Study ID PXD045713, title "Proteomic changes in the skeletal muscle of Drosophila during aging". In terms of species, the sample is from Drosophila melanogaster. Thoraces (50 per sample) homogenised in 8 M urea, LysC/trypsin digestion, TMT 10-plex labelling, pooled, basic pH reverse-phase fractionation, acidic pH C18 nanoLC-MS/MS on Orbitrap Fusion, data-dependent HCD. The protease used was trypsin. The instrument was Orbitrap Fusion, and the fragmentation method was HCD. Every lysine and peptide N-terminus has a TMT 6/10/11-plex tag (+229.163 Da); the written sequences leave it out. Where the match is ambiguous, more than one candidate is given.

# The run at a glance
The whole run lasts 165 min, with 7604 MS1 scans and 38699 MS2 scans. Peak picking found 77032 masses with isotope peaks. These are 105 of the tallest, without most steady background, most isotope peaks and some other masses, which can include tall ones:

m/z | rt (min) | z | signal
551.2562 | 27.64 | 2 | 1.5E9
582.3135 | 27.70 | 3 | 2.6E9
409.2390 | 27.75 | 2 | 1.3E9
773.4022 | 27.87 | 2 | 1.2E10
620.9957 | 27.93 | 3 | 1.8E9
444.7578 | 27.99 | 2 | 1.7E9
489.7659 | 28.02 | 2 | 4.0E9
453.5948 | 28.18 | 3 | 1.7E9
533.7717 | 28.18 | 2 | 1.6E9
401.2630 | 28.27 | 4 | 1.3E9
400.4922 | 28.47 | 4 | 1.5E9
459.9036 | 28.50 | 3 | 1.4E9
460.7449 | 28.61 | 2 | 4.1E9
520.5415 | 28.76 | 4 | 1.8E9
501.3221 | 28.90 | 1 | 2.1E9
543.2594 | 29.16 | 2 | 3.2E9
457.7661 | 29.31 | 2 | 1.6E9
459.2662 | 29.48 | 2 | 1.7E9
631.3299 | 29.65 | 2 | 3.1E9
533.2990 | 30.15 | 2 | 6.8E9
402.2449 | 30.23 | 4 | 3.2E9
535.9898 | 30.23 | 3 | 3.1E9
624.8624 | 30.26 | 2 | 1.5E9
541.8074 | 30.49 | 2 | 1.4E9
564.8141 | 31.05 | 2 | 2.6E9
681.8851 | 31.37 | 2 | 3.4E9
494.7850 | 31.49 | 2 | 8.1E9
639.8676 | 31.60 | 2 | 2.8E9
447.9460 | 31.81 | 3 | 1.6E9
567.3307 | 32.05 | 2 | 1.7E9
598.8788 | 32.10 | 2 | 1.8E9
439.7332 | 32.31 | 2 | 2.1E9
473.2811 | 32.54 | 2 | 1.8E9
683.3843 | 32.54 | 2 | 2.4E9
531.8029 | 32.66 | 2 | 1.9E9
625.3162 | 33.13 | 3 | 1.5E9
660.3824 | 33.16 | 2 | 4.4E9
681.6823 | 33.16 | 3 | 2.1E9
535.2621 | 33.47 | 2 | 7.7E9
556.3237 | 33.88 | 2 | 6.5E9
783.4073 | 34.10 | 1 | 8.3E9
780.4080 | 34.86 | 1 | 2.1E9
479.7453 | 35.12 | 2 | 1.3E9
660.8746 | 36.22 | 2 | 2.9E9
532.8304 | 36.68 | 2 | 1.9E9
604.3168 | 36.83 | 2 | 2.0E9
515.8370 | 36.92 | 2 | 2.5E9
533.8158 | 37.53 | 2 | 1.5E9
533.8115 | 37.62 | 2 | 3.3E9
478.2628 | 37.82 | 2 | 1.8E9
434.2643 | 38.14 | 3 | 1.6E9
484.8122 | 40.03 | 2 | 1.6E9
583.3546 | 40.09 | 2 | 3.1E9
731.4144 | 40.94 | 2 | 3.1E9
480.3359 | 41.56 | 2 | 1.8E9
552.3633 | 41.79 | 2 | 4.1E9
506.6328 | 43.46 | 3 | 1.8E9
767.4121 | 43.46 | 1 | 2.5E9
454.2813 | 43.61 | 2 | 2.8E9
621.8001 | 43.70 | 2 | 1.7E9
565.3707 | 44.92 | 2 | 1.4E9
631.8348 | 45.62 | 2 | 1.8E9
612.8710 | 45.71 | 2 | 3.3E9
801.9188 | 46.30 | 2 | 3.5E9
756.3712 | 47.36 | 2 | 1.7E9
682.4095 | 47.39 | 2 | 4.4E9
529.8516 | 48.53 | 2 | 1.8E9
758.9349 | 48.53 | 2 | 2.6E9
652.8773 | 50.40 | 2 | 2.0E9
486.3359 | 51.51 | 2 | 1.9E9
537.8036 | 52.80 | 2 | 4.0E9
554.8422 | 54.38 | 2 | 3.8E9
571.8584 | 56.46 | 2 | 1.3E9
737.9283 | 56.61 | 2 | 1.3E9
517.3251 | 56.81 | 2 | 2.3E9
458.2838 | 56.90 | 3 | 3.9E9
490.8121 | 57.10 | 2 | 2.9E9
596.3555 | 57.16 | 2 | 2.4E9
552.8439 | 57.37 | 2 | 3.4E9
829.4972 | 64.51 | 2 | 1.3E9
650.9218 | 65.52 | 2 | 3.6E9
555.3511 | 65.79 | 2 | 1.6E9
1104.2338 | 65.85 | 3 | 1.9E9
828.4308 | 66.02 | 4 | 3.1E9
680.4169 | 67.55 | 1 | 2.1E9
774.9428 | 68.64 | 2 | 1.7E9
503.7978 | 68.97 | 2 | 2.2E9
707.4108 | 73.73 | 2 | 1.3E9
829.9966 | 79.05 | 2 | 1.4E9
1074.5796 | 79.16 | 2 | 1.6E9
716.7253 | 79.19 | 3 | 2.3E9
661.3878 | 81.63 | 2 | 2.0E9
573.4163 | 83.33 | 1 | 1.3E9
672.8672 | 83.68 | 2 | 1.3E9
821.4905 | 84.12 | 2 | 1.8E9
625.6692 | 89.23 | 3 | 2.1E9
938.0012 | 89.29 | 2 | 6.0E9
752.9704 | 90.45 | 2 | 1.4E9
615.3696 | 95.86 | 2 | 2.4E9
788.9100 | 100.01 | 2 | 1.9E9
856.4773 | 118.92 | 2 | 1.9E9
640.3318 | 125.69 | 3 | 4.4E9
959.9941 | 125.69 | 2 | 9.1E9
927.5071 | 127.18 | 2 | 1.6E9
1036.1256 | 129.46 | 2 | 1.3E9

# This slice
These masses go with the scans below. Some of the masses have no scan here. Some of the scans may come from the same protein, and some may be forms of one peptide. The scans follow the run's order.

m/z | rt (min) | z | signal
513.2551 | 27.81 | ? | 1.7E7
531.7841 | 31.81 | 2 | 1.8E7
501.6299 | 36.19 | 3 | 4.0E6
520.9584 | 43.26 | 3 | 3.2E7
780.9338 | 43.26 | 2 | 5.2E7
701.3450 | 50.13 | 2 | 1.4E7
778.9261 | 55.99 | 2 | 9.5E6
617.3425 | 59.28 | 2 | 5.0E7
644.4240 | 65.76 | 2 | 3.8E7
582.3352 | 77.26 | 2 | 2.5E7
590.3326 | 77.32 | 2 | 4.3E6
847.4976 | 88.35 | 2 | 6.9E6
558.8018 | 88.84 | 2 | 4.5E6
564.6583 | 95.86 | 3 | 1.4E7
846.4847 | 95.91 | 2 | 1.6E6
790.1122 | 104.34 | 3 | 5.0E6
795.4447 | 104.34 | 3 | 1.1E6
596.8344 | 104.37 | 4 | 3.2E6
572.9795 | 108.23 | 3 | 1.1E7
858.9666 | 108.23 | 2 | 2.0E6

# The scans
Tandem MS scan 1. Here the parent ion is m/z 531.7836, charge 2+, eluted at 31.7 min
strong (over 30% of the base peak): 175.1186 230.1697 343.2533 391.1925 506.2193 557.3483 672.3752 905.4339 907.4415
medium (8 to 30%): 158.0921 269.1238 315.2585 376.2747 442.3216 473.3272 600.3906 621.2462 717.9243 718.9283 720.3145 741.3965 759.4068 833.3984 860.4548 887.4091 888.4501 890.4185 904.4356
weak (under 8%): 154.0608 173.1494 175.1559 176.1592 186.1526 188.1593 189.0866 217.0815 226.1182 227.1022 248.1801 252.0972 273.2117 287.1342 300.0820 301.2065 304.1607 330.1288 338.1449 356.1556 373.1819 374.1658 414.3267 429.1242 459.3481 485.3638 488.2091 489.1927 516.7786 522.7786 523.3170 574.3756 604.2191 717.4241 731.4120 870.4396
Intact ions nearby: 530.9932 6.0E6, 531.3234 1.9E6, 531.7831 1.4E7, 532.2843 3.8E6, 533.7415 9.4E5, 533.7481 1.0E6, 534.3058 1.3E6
Ions assigned: 158.0921 y1-NH3; 175.1186 y1; 189.0866 internal-SE-CO; 217.0815 internal-SE; 230.1697 cleaved tag; 287.1342 y2-NH3; 304.1607 y2; 315.2585 a1; 330.1288 internal-VDD; 343.2533 b1; 373.1819 y3-H2O; 374.1658 y3-NH3; 391.1925 y3; 414.3267 a2; 442.3216 b2; 488.2091 y4-H2O; 489.1927 y4-NH3; 506.2193 y4; 522.7786 p-H2O²⁺; 557.3483 b3; 604.2191 y5-NH3; 621.2462 y5; 672.3752 b4; 720.3145 y6; 731.4120 a5; 741.3965 b5-H2O; 759.4068 b5; 860.4548 a6; 870.4396 b6-H2O; 888.4501 b6
Sequence: LVDDSER
Assignment confidence: 99%
Source protein: Dynein heavy chain, cytoplasmic (Dhc64C, P37276)

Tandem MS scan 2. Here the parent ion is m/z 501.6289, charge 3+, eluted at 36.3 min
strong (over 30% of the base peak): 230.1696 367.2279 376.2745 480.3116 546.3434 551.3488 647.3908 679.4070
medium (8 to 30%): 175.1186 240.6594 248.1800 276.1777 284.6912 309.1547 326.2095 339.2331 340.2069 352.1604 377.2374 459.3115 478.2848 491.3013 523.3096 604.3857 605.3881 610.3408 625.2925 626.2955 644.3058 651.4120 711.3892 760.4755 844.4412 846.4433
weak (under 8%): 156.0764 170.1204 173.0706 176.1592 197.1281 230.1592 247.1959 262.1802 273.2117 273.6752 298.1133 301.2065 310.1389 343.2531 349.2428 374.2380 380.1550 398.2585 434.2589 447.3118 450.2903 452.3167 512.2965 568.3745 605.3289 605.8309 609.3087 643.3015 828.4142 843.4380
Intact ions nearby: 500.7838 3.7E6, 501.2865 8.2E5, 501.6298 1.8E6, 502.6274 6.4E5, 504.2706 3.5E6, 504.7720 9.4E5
Ions assigned: 230.1696 cleaved tag; 240.6594 b2²⁺; 276.1777 b3²⁺; 339.2331 a1; 340.2069 b4²⁺; 367.2279 b1; 376.2745 y1; 452.3167 a2; 459.3115 y2-CH4SO; 480.3116 b2; 523.3096 y2; 546.3434 y3-CH4SO; 551.3488 b3; 610.3408 y3; 647.3908 y4-CH4SO; 651.4120 a4; 679.4070 b4; 711.3892 y4; 760.4755 y5-CH4SO
Sequence: HLAQITSM(ox)K
Assignment confidence: 99%
Source protein: Chitinase-like protein Idgf3 (Idgf3, Q8MLZ7)

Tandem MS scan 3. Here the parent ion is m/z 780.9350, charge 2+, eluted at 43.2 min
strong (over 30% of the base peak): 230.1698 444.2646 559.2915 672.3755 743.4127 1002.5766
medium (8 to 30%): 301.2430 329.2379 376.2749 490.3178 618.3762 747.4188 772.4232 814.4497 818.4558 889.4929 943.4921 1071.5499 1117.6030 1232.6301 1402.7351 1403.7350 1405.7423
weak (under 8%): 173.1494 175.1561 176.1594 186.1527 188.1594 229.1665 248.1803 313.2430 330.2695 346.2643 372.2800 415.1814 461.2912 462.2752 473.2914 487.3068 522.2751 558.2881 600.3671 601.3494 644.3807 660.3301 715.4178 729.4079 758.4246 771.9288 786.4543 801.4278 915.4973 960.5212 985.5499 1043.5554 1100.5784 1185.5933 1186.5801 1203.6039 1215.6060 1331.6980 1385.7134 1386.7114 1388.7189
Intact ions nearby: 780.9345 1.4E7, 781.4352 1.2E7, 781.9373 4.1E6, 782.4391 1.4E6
Ions assigned: 230.1698 cleaved tag; 301.2430 a1; 329.2379 b1; 376.2749 y1; 415.1814 internal-DDLA; 444.2646 b2; 473.2914 y2-NH3; 490.3178 y2; 559.2915 b3; 600.3671 y3-H2O; 601.3494 y3-NH3; 618.3762 y3; 644.3807 a4; 672.3755 b4; 715.4178 a5; 729.4079 y4-H2O; 743.4127 b5; 747.4188 y4; 771.9288 p-H2O²⁺; 772.4232 p-NH3²⁺; 786.4543 a6; 801.4278 y5-NH3; 814.4497 b6; 818.4558 y5; 889.4929 y6; 915.4973 a7; 943.4921 b7; 985.5499 y7-NH3; 1002.5766 y7; 1043.5554 a8; 1071.5499 b8; 1100.5784 y8-NH3; 1117.6030 y8; 1185.5933 b9; 1215.6060 y9-NH3; 1232.6301 y9
Sequence: VDDLAAEQNK
Assignment confidence: 99%
Source protein: Dynein heavy chain, cytoplasmic (Dhc64C, P37276)

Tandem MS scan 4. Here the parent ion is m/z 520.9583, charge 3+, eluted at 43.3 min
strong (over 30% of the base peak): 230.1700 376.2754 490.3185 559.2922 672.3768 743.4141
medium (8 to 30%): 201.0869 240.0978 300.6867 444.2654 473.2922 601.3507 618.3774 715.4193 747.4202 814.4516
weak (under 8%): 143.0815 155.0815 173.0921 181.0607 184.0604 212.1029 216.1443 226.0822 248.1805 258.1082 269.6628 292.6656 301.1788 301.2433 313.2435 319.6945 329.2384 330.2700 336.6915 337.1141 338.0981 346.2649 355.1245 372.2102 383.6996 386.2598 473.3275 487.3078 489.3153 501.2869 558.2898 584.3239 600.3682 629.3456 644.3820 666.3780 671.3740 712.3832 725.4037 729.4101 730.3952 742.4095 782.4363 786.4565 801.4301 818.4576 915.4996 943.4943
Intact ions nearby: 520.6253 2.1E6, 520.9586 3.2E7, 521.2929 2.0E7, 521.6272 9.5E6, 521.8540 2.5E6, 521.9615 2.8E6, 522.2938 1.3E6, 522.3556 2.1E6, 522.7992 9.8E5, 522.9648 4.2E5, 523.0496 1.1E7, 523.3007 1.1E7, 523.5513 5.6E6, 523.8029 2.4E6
The same neutral mass as scan 3, at another charge and at about the same time. Shared peaks include scan 3's b5, b6, b7, y1, y2, y3, y4 and y5.
Ions assigned: 143.0815 internal-AA; 173.0921 internal-AE-CO; 201.0869 internal-AE; 230.1700 cleaved tag; 240.0978 internal-EQ-H2O; 258.1082 internal-EQ; 301.1788 y3-NH3²⁺; 301.2433 a1; 329.2384 b1; 376.2754 y1; 444.2654 b2; 473.2922 y2-NH3; 490.3185 y2; 559.2922 b3; 600.3682 y3-H2O; 601.3507 y3-NH3; 618.3774 y3; 644.3820 a4; 672.3768 b4; 715.4193 a5; 725.4037 b5-H2O; 729.4101 y4-H2O; 730.3952 y4-NH3; 743.4141 b5; 747.4202 y4; 786.4565 a6; 801.4301 y5-NH3; 814.4516 b6; 818.4576 y5; 915.4996 a7; 943.4943 b7
Sequence: VDDLAAEQNK
Assignment confidence: 99%
Source protein: Dynein heavy chain, cytoplasmic (Dhc64C, P37276)

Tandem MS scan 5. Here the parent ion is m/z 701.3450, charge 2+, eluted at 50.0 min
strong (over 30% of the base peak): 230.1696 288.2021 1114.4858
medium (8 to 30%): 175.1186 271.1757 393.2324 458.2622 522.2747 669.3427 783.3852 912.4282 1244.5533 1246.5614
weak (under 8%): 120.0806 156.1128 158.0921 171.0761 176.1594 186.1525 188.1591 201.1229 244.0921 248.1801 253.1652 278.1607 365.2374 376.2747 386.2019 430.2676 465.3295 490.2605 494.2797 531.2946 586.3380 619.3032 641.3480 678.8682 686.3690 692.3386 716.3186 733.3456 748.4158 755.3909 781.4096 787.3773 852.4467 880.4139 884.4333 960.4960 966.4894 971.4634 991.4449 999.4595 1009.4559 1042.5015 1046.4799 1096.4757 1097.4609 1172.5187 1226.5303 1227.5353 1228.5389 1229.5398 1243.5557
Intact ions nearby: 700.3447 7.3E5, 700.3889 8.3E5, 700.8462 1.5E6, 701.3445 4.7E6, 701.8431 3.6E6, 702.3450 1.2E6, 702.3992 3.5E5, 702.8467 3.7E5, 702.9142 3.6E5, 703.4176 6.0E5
Ions assigned: 120.0806 immonium F; 158.0921 y1-NH3; 175.1186 y1; 230.1696 cleaved tag; 244.0921 internal-NE; 271.1757 y2-NH3; 288.2021 y2; 365.2374 a1; 386.2019 y3-NH3; 393.2324 b1; 490.2605 y4; 494.2797 a2; 522.2747 b2; 619.3032 y5; 641.3480 a3; 669.3427 b3; 692.3386 p-H2O²⁺; 716.3186 y6-NH3; 733.3456 y6; 755.3909 a4; 783.3852 b4; 880.4139 y7; 884.4333 a5; 912.4282 b5; 971.4634 a6; 991.4449 y8-H2O; 999.4595 b6; 1009.4559 y8; 1096.4757 b7-H2O; 1097.4609 b7-NH3; 1114.4858 b7
Sequence: YEFNESDLR
Assignment confidence: 99%
Source protein: Dynein heavy chain, cytoplasmic (Dhc64C, P37276)

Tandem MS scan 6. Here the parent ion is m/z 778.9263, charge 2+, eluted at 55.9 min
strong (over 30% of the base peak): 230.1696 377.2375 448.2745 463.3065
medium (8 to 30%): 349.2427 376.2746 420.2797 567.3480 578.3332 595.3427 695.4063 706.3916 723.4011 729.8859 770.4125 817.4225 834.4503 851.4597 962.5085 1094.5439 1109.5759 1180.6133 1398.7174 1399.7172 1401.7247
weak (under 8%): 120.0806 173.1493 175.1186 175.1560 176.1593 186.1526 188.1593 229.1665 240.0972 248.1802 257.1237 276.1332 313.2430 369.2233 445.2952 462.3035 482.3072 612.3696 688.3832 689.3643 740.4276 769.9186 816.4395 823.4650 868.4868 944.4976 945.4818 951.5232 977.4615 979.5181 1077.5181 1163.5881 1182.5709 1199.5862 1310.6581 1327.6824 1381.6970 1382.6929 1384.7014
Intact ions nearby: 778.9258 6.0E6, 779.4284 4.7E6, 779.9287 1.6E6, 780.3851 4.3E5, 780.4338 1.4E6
Ions assigned: 120.0806 immonium F; 230.1696 cleaved tag; 257.1237 internal-QQ; 276.1332 internal-FQ; 349.2427 a1; 376.2746 y1; 377.2375 b1; 420.2797 a2; 445.2952 y2-H2O; 448.2745 b2; 463.3065 y2; 567.3480 a3; 578.3332 y3; 595.3427 b3; 688.3832 y4-H2O; 689.3643 y4-NH3; 695.4063 a4; 706.3916 y4; 723.4011 b4; 769.9186 p-H2O²⁺; 770.4125 p-NH3²⁺; 816.4395 y5-H2O; 817.4225 y5-NH3; 823.4650 a5; 834.4503 y5; 851.4597 b5; 944.4976 y6-H2O; 945.4818 y6-NH3; 951.5232 a6; 962.5085 y6; 979.5181 b6; 1077.5181 b7-NH3; 1094.5439 b7; 1109.5759 y7; 1180.6133 y8
Sequence: FAFQQQDSK
Assignment confidence: 99%
Source protein: FI17948p1 (Dmel\CG14411, Q9VY15)

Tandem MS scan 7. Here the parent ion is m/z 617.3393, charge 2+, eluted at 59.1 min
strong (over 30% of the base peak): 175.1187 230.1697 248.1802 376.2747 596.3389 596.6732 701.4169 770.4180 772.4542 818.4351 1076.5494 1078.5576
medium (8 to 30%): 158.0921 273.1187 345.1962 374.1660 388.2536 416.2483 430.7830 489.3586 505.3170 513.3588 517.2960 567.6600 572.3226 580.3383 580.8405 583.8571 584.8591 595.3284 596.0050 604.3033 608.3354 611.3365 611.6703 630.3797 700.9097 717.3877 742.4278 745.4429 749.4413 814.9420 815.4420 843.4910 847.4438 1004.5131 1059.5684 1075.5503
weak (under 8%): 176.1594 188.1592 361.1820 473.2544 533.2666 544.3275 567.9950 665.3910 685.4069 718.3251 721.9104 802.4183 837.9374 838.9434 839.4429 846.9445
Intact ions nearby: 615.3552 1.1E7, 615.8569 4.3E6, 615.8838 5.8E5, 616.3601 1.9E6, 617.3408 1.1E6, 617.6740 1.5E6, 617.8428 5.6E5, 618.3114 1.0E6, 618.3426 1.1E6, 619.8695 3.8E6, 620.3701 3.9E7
Ions assigned: 158.0921 y1-NH3; 175.1187 y1; 230.1697 cleaved tag; 273.1187 y2-NH3; 374.1660 y3-NH3; 388.2536 a1; 416.2483 b1; 517.2960 b2; 533.2666 y5; 604.3033 y6; 608.3354 p-H2O²⁺; 630.3797 b3; 701.4169 b4; 717.3877 y7; 772.4542 b5; 818.4351 y8; 843.4910 b6; 1059.5684 b8
Sequence: WTLAAATDR
Assignment confidence: 99%
Source protein: Cytochrome P450 9b2 (Cyp9b2, Q9V4I1)

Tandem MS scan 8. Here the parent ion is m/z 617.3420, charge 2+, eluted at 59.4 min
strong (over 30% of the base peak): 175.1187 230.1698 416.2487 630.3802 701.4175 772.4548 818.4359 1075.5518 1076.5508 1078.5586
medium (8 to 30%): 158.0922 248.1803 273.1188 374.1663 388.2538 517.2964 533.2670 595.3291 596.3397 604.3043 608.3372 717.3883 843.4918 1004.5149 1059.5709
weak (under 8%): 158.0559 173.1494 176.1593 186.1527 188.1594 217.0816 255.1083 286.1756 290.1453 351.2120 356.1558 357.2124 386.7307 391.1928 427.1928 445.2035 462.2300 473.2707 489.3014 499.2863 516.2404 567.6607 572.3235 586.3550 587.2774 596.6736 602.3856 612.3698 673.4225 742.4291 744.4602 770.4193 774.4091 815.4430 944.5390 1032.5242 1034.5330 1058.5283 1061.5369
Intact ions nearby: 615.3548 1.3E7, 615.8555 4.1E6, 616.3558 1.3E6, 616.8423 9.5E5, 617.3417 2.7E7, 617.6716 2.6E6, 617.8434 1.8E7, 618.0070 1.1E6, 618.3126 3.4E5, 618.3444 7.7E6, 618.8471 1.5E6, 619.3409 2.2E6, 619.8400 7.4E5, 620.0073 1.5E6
Same precursor as scan 7 and at about the same time. The peaks in common include scan 7's b5, b6, b8, y1, y5, y6, y7 and y8.
Ions assigned: 158.0922 y1-NH3; 175.1187 y1; 217.0816 internal-TD; 230.1698 cleaved tag; 273.1188 y2-NH3; 286.1756 internal-TLA; 290.1453 y2; 357.2124 internal-TLAA; 374.1663 y3-NH3; 388.2538 a1; 391.1928 y3; 416.2487 b1; 445.2035 y4-NH3; 462.2300 y4; 489.3014 a2; 499.2863 b2-H2O; 516.2404 y5-NH3; 517.2964 b2; 533.2670 y5; 587.2774 y6-NH3; 602.3856 a3; 604.3043 y6; 608.3372 p-H2O²⁺; 612.3698 b3-H2O; 630.3802 b3; 673.4225 a4; 701.4175 b4; 717.3883 y7; 744.4602 a5; 772.4548 b5; 818.4359 y8; 843.4918 b6; 944.5390 b7; 1059.5709 b8
Sequence: WTLAAATDR
Assignment confidence: 99%
Source protein: Cytochrome P450 9b2 (Cyp9b2, Q9V4I1)

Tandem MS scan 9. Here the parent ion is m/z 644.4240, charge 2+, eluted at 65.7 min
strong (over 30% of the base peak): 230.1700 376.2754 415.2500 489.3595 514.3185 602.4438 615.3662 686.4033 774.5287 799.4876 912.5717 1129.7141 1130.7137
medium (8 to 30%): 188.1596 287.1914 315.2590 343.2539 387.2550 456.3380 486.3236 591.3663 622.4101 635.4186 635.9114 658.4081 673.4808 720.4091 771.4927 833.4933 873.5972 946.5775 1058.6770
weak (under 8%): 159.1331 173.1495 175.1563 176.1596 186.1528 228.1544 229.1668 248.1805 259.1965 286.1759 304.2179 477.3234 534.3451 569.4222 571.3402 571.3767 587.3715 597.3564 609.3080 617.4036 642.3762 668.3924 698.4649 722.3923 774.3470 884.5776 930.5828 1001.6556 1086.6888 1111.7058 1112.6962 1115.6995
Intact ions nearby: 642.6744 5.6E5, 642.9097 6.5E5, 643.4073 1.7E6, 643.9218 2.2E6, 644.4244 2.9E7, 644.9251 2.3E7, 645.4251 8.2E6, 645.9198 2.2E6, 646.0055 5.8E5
Ions assigned: 230.1700 cleaved tag; 259.1965 a1; 286.1759 internal-TAL; 287.1914 b1; 376.2754 y1; 387.2550 a2; 415.2500 b2; 486.3236 a3; 489.3595 y2; 514.3185 b3; 587.3715 a4; 597.3564 b4-H2O; 602.4438 y3; 615.3662 b4; 635.4186 p-H2O²⁺; 635.9114 p-NH3²⁺; 658.4081 a5; 668.3924 b5-H2O; 673.4808 y4; 686.4033 b5; 771.4927 a6; 774.5287 y5; 799.4876 b6; 873.5972 y6; 884.5776 a7; 912.5717 b7; 1001.6556 y7
Sequence: GQVTALIK
Assignment confidence: 99%
Source protein: Chitinase-like protein Idgf3 (Idgf3, Q8MLZ7)

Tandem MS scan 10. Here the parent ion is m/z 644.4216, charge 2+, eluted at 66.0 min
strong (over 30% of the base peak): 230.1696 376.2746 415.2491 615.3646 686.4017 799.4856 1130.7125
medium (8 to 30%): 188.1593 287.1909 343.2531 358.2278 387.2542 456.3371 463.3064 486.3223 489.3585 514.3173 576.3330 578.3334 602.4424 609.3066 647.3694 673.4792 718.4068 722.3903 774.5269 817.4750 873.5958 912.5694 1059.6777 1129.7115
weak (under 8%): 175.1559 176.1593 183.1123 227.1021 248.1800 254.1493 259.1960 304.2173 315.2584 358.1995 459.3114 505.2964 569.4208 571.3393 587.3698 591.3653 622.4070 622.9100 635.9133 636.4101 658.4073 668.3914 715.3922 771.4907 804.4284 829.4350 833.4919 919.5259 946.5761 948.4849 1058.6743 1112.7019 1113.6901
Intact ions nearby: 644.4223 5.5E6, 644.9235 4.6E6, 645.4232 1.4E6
The same precursor as scan 9 and at about the same time. Recurring here: scan 9's b6, b7, y1, y2, y3, y4, y5 and y6.
Ions assigned: 230.1696 cleaved tag; 259.1960 a1; 287.1909 b1; 376.2746 y1; 387.2542 a2; 415.2491 b2; 486.3223 a3; 489.3585 y2; 514.3173 b3; 587.3698 a4; 602.4424 y3; 615.3646 b4; 635.9133 p-NH3²⁺; 636.4101 p-NH3²⁺ 13C; 658.4073 a5; 668.3914 b5-H2O; 673.4792 y4; 686.4017 b5; 771.4907 a6; 774.5269 y5; 799.4856 b6; 873.5958 y6; 912.5694 b7
Sequence: GQVTALIK
Assignment confidence: 99%
Source protein: Chitinase-like protein Idgf3 (Idgf3, Q8MLZ7)

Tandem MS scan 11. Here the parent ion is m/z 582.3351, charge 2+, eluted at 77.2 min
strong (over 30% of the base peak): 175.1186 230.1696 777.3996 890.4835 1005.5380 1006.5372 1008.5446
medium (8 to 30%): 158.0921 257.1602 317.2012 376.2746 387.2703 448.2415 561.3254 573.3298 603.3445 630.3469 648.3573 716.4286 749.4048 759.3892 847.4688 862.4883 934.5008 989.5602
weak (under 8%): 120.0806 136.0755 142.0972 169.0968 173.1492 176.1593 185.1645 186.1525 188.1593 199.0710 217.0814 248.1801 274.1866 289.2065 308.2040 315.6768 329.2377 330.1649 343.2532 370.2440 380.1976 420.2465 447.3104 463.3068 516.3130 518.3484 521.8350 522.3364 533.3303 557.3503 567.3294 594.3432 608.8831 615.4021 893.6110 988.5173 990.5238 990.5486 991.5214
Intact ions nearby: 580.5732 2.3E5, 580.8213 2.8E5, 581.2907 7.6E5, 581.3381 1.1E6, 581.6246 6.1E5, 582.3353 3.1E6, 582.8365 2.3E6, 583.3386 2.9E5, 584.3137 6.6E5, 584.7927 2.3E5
Ions assigned: 158.0921 y1-NH3; 175.1186 y1; 199.0710 internal-SE-H2O; 217.0814 internal-SE; 230.1696 cleaved tag; 257.1602 y2-NH3; 274.1866 y2; 289.2065 a1; 317.2012 b1; 330.1649 internal-LSE; 370.2440 y3-NH3; 387.2703 y3; 420.2465 a2; 448.2415 b2; 516.3130 y4; 533.3303 a3; 561.3254 b3; 573.3298 p-H2O²⁺; 603.3445 y5; 630.3469 b4-H2O; 648.3573 b4; 716.4286 y6; 749.4048 a5; 759.3892 b5-H2O; 777.3996 b5; 847.4688 y7; 862.4883 a6; 890.4835 b6; 989.5602 b7
Sequence: SMLSELVR
Assignment confidence: 99%
Source protein: Dynein heavy chain, cytoplasmic (Dhc64C, P37276)

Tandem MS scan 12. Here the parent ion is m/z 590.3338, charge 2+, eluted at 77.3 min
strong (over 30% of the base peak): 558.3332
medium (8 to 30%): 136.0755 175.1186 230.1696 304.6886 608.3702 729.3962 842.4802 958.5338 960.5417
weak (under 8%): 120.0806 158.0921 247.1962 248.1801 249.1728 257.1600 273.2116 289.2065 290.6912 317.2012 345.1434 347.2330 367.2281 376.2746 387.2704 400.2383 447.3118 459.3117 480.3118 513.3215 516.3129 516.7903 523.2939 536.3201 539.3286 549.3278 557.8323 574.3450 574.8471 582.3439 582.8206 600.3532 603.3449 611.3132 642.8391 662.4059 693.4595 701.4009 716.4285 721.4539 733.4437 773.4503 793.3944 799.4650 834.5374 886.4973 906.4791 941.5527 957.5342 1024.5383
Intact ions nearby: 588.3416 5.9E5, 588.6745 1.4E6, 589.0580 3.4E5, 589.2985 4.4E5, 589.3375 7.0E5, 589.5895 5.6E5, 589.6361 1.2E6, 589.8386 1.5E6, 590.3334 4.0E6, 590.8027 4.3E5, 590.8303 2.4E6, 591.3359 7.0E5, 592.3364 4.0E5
Compared with scan 11, this peptide measures about 16.00 Da heavier. Recurring here: scan 11's b1, y1, y3, y4, y5 and y6. Moved by the same mass: scan 11's b5 to 793.3944, b6 to 906.4791.
Ions assigned: 158.0921 y1-NH3; 175.1186 y1; 230.1696 cleaved tag; 257.1600 y2-NH3; 289.2065 a1; 317.2012 b1; 387.2704 y3; 400.2383 b2-CH4SO; 513.3215 b3-CH4SO; 516.3129 y4; 549.3278 a3; 558.3332 p-CH4SO²⁺; 600.3532 b4-CH4SO; 603.3449 y5; 716.4285 y6; 729.3962 b5-CH4SO; 793.3944 b5; 799.4650 y7-CH4SO; 842.4802 b6-CH4SO; 906.4791 b6; 941.5527 b7-CH4SO
Sequence: SM(ox)LSELVR
Assignment confidence: 90%
Source protein: Dynein heavy chain, cytoplasmic (Dhc64C, P37276)

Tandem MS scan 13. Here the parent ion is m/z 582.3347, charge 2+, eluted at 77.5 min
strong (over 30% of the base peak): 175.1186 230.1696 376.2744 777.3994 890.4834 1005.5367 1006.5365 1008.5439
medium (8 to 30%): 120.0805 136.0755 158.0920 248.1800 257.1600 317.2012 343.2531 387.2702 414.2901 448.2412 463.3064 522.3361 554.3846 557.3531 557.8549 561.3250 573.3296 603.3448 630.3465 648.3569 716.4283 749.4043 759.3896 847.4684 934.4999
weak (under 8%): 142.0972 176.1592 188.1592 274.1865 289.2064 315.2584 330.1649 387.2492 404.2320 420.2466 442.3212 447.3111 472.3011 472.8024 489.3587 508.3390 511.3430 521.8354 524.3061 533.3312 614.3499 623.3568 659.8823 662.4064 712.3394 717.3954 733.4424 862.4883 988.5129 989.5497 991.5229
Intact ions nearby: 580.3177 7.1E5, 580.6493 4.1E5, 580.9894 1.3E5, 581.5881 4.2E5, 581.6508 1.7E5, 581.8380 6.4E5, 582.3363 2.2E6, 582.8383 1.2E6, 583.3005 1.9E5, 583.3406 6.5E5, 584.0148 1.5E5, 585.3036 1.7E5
The same precursor as scan 11 and at about the same time. Recurring here: scan 11's b6, b7, y1, y2, y3, y5, y6 and y7.
Ions assigned: 158.0920 y1-NH3; 175.1186 y1; 230.1696 cleaved tag; 257.1600 y2-NH3; 274.1865 y2; 289.2064 a1; 317.2012 b1; 330.1649 internal-LSE; 387.2702 y3; 420.2466 a2; 448.2412 b2; 533.3312 a3; 561.3250 b3; 573.3296 p-H2O²⁺; 603.3448 y5; 630.3465 b4-H2O; 648.3569 b4; 716.4283 y6; 749.4043 a5; 759.3896 b5-H2O; 777.3994 b5; 847.4684 y7; 862.4883 a6; 890.4834 b6; 989.5497 b7
Sequence: SMLSELVR
Assignment confidence: 99%
Source protein: Dynein heavy chain, cytoplasmic (Dhc64C, P37276)

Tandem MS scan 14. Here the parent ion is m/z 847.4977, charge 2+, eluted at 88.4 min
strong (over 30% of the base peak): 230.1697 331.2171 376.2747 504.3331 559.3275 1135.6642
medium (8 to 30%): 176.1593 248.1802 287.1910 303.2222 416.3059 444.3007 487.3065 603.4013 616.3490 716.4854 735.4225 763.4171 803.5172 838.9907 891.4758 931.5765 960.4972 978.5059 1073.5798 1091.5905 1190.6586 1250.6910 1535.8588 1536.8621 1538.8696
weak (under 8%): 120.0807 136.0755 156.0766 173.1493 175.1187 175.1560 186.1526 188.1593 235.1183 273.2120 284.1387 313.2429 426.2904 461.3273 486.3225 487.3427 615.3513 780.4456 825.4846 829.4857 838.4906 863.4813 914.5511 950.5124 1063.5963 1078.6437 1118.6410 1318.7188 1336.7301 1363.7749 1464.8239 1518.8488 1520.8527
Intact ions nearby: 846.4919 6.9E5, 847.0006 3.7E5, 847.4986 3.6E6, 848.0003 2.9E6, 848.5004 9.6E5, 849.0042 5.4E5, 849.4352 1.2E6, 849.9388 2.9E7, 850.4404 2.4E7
Ions assigned: 120.0807 immonium F; 230.1697 cleaved tag; 303.2222 a1; 331.2171 b1; 376.2747 y1; 416.3059 a2; 426.2904 b2-H2O; 444.3007 b2; 486.3225 y2-H2O; 487.3065 y2-NH3; 504.3331 y2; 559.3275 b3; 603.4013 y3; 616.3490 b4; 716.4854 y4; 735.4225 a5; 763.4171 b5; 803.5172 y5; 838.4906 p-H2O²⁺; 838.9907 p-NH3²⁺; 863.4813 a6; 891.4758 b6; 914.5511 y6-NH3; 931.5765 y6; 950.5124 a7; 960.4972 b7-H2O; 978.5059 b7; 1063.5963 a8; 1073.5798 b8-H2O; 1078.6437 y7; 1091.5905 b8; 1118.6410 y8-NH3; 1135.6642 y8; 1190.6586 b9; 1250.6910 y9; 1318.7188 b10; 1363.7749 y10
Sequence: TIDGFQSLVQK
Assignment confidence: 99%
Source protein: FI17948p1 (Dmel\CG14411, Q9VY15)

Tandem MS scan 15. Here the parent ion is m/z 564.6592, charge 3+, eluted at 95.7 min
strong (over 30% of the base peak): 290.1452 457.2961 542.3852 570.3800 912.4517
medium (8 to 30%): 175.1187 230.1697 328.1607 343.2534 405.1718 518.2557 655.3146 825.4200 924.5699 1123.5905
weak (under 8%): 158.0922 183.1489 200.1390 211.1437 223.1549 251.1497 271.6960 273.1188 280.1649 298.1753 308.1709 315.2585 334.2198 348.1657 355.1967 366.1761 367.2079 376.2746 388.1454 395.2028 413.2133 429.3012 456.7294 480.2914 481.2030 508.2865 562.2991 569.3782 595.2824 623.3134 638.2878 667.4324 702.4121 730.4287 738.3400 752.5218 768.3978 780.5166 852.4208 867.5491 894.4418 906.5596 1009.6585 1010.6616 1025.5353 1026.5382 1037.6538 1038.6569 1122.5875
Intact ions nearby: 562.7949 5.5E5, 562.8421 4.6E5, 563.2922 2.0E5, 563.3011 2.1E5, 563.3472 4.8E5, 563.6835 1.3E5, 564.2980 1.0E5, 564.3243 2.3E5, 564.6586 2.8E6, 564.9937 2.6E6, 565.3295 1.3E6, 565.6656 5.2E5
Ions assigned: 158.0922 y1-NH3; 175.1187 y1; 183.1489 internal-IP-CO; 211.1437 internal-IP; 223.1549 internal-LH-CO; 230.1697 cleaved tag; 251.1497 internal-LH; 273.1188 y2-NH3; 280.1649 internal-PIS-H2O; 290.1452 y2; 298.1753 internal-PIS; 308.1709 internal-GLH; 315.2585 a1; 328.1607 y5²⁺; 343.2534 b1; 355.1967 internal-PISG; 366.1761 internal-HLD; 388.1454 y3-NH3; 395.2028 internal-SGLH; 405.1718 y3; 413.2133 y7²⁺; 429.3012 a2; 456.7294 y8²⁺; 457.2961 b2; 481.2030 internal-HLDD; 518.2557 y4; 542.3852 a3; 570.3800 b3; 638.2878 y5-NH3; 655.3146 y5; 667.4324 b4; 752.5218 a5; 768.3978 y6; 780.5166 b5; 825.4200 y7; 867.5491 b6; 894.4418 y8-H2O; 906.5596 b7-H2O; 912.4517 y8; 924.5699 b7; 1009.6585 a8; 1010.6616 a8 13C; 1025.5353 y9; 1026.5382 y9 13C; 1037.6538 b8; 1038.6569 b8 13C; 1122.5875 y10; 1123.5905 y10 13C
Sequence: INIPISGLHLDDR
Assignment confidence: 99%
Source protein: Cytochrome P450 9b2 (Cyp9b2, Q9V4I1)

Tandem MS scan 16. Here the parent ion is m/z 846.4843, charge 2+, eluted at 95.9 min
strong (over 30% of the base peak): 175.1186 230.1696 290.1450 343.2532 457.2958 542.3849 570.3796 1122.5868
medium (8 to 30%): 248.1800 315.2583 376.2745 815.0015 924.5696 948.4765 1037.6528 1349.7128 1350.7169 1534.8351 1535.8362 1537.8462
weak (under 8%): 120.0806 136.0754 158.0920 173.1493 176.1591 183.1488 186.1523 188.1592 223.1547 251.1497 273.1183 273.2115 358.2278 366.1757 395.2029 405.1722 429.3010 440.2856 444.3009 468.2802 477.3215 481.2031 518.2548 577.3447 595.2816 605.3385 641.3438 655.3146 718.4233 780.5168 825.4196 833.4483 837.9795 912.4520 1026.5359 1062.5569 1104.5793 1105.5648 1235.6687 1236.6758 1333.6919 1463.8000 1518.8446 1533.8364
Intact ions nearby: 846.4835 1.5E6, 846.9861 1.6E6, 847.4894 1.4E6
Same neutral mass as scan 15, in a different charge state and at about the same time. Shared peaks include that scan's y1, y2, y3, y4, y5, y7, y8 and y10.
Ions assigned: 158.0920 y1-NH3; 175.1186 y1; 223.1547 internal-LH-CO; 230.1696 cleaved tag; 251.1497 internal-LH; 273.1183 y2-NH3; 290.1450 y2; 315.2583 a1; 343.2532 b1; 366.1757 internal-HLD; 395.2029 internal-SGLH; 405.1722 y3; 429.3010 a2; 457.2958 b2; 468.2802 internal-PISGL; 481.2031 internal-HLDD; 518.2548 y4; 542.3849 a3; 570.3796 b3; 605.3385 internal-PISGLH; 655.3146 y5; 780.5168 b5; 825.4196 y7; 912.4520 y8; 924.5696 b7; 1037.6528 b8; 1104.5793 y10-H2O; 1105.5648 y10-NH3; 1122.5868 y10; 1235.6687 y11; 1236.6758 y11 13C; 1349.7128 y12; 1350.7169 y12 13C
Sequence: INIPISGLHLDDR
Assignment confidence: 99%
Source protein: Cytochrome P450 9b2 (Cyp9b2, Q9V4I1)

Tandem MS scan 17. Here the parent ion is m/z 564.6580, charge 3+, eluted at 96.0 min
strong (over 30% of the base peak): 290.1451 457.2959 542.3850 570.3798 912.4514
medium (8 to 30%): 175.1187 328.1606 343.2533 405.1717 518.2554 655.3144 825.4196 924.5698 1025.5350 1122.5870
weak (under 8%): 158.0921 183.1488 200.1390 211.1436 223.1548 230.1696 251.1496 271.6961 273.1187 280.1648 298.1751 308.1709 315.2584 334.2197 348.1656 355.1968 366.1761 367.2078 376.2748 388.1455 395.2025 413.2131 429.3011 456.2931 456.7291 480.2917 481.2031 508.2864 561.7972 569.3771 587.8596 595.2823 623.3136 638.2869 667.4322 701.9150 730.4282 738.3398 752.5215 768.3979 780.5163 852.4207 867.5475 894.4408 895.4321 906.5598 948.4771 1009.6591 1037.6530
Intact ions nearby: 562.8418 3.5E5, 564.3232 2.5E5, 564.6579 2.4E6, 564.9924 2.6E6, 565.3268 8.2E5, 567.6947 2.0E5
Same neutral mass as scan 16, at another charge and at about the same time. Recurring here: that scan's y1, y2, y3, y4, y5, y7, y8 and y10.
Ions assigned: 158.0921 y1-NH3; 175.1187 y1; 183.1488 internal-IP-CO; 211.1436 internal-IP; 223.1548 internal-LH-CO; 230.1696 cleaved tag; 251.1496 internal-LH; 273.1187 y2-NH3; 280.1648 internal-PIS-H2O; 290.1451 y2; 298.1751 internal-PIS; 308.1709 internal-GLH; 315.2584 a1; 328.1606 y5²⁺; 343.2533 b1; 355.1968 internal-PISG; 366.1761 internal-HLD; 388.1455 y3-NH3; 395.2025 internal-SGLH; 405.1717 y3; 413.2131 y7²⁺; 429.3011 a2; 456.7291 y8²⁺; 457.2959 b2; 481.2031 internal-HLDD; 518.2554 y4; 542.3850 a3; 561.7972 y10²⁺; 570.3798 b3; 587.8596 b9²⁺; 638.2869 y5-NH3; 655.3144 y5; 667.4322 b4; 701.9150 b11²⁺; 752.5215 a5; 768.3979 y6; 780.5163 b5; 825.4196 y7; 867.5475 b6; 894.4408 y8-H2O; 895.4321 y8-NH3; 906.5598 b7-H2O; 912.4514 y8; 924.5698 b7; 1009.6591 a8; 1025.5350 y9; 1037.6530 b8; 1122.5870 y10
Sequence: INIPISGLHLDDR
Assignment confidence: 99%
Source protein: Cytochrome P450 9b2 (Cyp9b2, Q9V4I1)

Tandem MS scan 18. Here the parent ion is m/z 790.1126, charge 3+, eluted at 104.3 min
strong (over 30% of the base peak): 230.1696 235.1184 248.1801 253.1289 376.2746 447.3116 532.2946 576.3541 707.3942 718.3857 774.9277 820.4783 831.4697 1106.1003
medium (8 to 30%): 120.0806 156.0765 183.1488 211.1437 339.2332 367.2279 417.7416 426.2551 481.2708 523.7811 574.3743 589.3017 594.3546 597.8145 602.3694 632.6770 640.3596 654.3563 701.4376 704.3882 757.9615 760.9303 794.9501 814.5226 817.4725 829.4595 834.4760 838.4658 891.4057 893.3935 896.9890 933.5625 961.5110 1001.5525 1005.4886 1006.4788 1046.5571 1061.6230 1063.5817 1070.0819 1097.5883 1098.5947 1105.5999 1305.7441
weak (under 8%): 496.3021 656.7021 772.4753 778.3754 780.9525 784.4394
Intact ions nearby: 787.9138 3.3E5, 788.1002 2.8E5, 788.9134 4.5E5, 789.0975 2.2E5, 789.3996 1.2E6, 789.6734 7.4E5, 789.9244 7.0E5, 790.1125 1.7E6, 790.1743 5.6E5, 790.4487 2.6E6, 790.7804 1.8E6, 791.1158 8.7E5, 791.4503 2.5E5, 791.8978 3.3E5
Ions assigned: 230.1696 cleaved tag; 339.2332 a1; 367.2279 b1; 376.2746 y1; 417.7416 b5-NH3²⁺; 426.2551 b5²⁺; 447.3116 y2; 481.2708 b2; 523.7811 b7-NH3²⁺; 532.2946 b7²⁺; 576.3541 y3; 589.3017 b8-NH3²⁺; 594.3546 b3; 597.8145 b8²⁺; 654.3563 b9²⁺; 707.3942 y4; 718.3857 b10²⁺; 774.9277 b11²⁺; 784.4394 p-NH3³⁺; 820.4783 y5; 831.4697 b12²⁺; 834.4760 b5-NH3; 896.9890 b13²⁺; 933.5625 y6; 961.5110 b14²⁺; 1001.5525 y15²⁺; 1046.5571 b7-NH3; 1061.6230 y7; 1063.5817 b7; 1305.7441 y9
Sequence: HNITRPDMIQLLMEAK
Assignment confidence: 99%
Source protein: Cytochrome P450 9b2 (Cyp9b2, Q9V4I1) (or a close relative)

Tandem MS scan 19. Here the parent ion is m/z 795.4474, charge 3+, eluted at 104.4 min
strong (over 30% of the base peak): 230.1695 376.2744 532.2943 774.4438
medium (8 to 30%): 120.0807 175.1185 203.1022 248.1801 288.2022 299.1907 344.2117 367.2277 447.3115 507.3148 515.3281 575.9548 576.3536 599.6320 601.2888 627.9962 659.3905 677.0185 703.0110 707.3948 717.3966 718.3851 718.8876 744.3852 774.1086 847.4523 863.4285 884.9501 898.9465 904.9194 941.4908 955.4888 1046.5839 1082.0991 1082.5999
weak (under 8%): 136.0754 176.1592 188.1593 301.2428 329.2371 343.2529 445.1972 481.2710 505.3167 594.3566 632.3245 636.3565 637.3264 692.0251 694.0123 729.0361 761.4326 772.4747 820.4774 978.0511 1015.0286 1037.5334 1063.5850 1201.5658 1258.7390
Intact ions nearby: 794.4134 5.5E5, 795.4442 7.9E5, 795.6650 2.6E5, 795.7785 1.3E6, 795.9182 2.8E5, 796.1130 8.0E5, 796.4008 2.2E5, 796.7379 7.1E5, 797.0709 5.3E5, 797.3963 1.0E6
Relative to scan 18, the neutral mass is about 16.00 Da heavier. Recurring here: that scan's b3, b7, b7²⁺, y1, y2, y3, y4 and y5.
Ions assigned: 230.1695 cleaved tag; 367.2277 b1; 376.2744 y1; 447.3115 y2; 481.2710 b2; 532.2943 b7²⁺; 576.3536 y3; 594.3566 b3; 707.3948 y4; 718.8876 y10²⁺; 774.1086 p-CH4SO³⁺; 820.4774 y5; 1063.5850 b7
Sequence: HNITRPDM(ox)IQLLMEAK
Assignment confidence: 95%
Source protein: Cytochrome P450 9b2 (Cyp9b2, Q9V4I1) (or a close relative)

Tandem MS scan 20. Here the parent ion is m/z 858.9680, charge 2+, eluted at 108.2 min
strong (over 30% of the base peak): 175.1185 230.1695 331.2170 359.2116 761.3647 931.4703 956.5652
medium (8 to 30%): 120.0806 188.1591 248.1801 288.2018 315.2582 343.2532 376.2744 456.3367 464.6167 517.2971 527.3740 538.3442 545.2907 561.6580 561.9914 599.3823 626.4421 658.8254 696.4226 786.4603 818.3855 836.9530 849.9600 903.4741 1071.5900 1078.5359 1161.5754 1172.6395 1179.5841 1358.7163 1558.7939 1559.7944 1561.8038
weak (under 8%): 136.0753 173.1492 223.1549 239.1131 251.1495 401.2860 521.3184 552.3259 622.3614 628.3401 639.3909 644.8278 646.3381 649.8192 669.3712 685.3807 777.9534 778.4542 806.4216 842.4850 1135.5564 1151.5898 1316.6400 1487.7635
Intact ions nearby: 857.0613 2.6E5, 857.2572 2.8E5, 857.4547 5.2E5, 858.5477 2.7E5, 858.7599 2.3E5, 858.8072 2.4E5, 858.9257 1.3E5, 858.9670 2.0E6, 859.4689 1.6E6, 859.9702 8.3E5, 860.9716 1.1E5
Ions assigned: 120.0806 immonium F; 175.1185 y1; 223.1549 internal-HI-CO; 230.1695 cleaved tag; 239.1131 internal-TH; 251.1495 internal-HI; 288.2018 y2; 331.2170 a1; 359.2116 b1; 401.2860 y3; 517.2971 a2; 521.3184 y4-NH3; 538.3442 y4; 545.2907 b2; 622.3614 y5-NH3; 639.3909 y5; 646.3381 b3; 649.8192 b9-H2O²⁺; 658.8254 b9²⁺; 761.3647 b4; 786.4603 y6; 818.3855 b5; 849.9600 p-H2O²⁺; 903.4741 a6; 931.4703 b6; 956.5652 y8; 1071.5900 y9; 1078.5359 b7; 1151.5898 a8; 1161.5754 b8-H2O; 1172.6395 y10; 1179.5841 b8; 1316.6400 b9; 1358.7163 y11
Sequence: EWTDGLFTHILR
Assignment confidence: 99%
Source protein: Dynein heavy chain, cytoplasmic (Dhc64C, P37276)

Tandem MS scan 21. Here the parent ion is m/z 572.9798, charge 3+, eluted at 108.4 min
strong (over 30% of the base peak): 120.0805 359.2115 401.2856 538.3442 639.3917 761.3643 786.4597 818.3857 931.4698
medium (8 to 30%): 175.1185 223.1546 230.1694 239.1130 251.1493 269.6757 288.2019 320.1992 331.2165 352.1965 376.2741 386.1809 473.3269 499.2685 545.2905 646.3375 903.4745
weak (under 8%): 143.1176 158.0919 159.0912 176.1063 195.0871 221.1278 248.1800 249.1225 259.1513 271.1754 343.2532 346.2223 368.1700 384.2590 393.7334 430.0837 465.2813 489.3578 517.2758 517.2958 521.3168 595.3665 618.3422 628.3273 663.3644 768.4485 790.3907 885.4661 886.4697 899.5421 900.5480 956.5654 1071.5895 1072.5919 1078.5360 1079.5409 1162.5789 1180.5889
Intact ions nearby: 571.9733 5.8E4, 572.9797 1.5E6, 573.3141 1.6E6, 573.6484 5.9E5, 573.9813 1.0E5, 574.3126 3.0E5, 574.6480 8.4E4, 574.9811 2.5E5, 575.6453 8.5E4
The same neutral mass as scan 20, in a different charge state and at about the same time. Shared peaks include that scan's y1, y2, y3, y4, y5, y6, y8 and y9.
Ions assigned: 120.0805 immonium F; 158.0919 y1-NH3; 159.0912 immonium W; 175.1185 y1; 221.1278 internal-FT-CO; 223.1546 internal-HI-CO; 230.1694 cleaved tag; 239.1130 internal-TH; 249.1225 internal-FT; 251.1493 internal-HI; 269.6757 y4²⁺; 271.1754 y2-NH3; 288.2019 y2; 320.1992 y5²⁺; 331.2165 a1; 352.1965 internal-THI; 359.2115 b1; 368.1700 internal-FTH-H2O; 384.2590 y3-NH3; 386.1809 internal-FTH; 393.7334 y6²⁺; 401.2856 y3; 465.2813 internal-THIL; 499.2685 internal-LFTH; 517.2958 a2; 521.3168 y4-NH3; 538.3442 y4; 545.2905 b2; 618.3422 a3; 628.3273 b3-H2O; 639.3917 y5; 646.3375 b3; 761.3643 b4; 768.4485 y6-H2O; 786.4597 y6; 790.3907 a5; 818.3857 b5; 899.5421 y7; 903.4745 a6; 931.4698 b6; 956.5654 y8; 1071.5895 y9; 1072.5919 y9 13C; 1078.5360 b7; 1079.5409 b7 13C
Sequence: EWTDGLFTHILR
Assignment confidence: 99%
Source protein: Dynein heavy chain, cytoplasmic (Dhc64C, P37276)

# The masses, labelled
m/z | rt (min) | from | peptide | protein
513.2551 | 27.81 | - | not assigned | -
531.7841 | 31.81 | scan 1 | LVDDSER | Dhc64C
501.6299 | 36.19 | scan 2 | HLAQITSM(ox)K | Idgf3
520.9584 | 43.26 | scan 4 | VDDLAAEQNK | Dhc64C
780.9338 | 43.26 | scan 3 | VDDLAAEQNK | Dhc64C
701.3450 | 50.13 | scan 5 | YEFNESDLR | Dhc64C
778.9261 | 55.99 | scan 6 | FAFQQQDSK | FI17948p1 (Q9VY15)
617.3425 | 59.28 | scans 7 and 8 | WTLAAATDR | Cyp9b2
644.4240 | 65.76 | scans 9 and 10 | GQVTALIK | Idgf3
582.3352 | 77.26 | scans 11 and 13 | SMLSELVR | Dhc64C
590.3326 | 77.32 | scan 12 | SM(ox)LSELVR | Dhc64C
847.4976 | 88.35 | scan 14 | TIDGFQSLVQK | FI17948p1 (Q9VY15)
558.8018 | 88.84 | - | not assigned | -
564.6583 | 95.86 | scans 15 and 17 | INIPISGLHLDDR | Cyp9b2
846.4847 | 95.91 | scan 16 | INIPISGLHLDDR | Cyp9b2
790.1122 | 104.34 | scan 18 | HNITRPDMIQLLMEAK | Cyp9b2 (or a close relative)
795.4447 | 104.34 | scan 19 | HNITRPDM(ox)IQLLMEAK | Cyp9b2 (or a close relative)
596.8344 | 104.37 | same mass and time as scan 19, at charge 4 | HNITRPDM(ox)IQLLMEAK | Cyp9b2 (or a close relative)
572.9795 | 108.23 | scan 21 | EWTDGLFTHILR | Dhc64C
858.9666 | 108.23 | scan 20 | EWTDGLFTHILR | Dhc64C

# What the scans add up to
- Scans 1, 3, 4, 5, 11, 12, 13, 20 and 21: 5 peptides of Dynein heavy chain, cytoplasmic (Dhc64C, P37276). These scans cover residues 2260-2271, 2822-2828, 4039-4048, 4189-4197 and 4440-4447 of its 4639 residues.
- Scans 2, 9 and 10: 2 peptides of Chitinase-like protein Idgf3 (Idgf3, Q8MLZ7). These scans cover residues 86-94 and 192-199 of its 441 residues.
- Scans 6 and 14: 2 peptides of FI17948p1 (Dmel\CG14411, Q9VY15). These scans cover residues 222-230 and 493-503 of its 843 residues.
- Scans 7, 8, 15, 16, 17, 18 and 19: 3 peptides of Cytochrome P450 9b2 (Cyp9b2, Q9V4I1). These scans cover residues 267-282, 368-376 and 401-413 of its 505 residues. 1 of the peptides could also come from a close relative.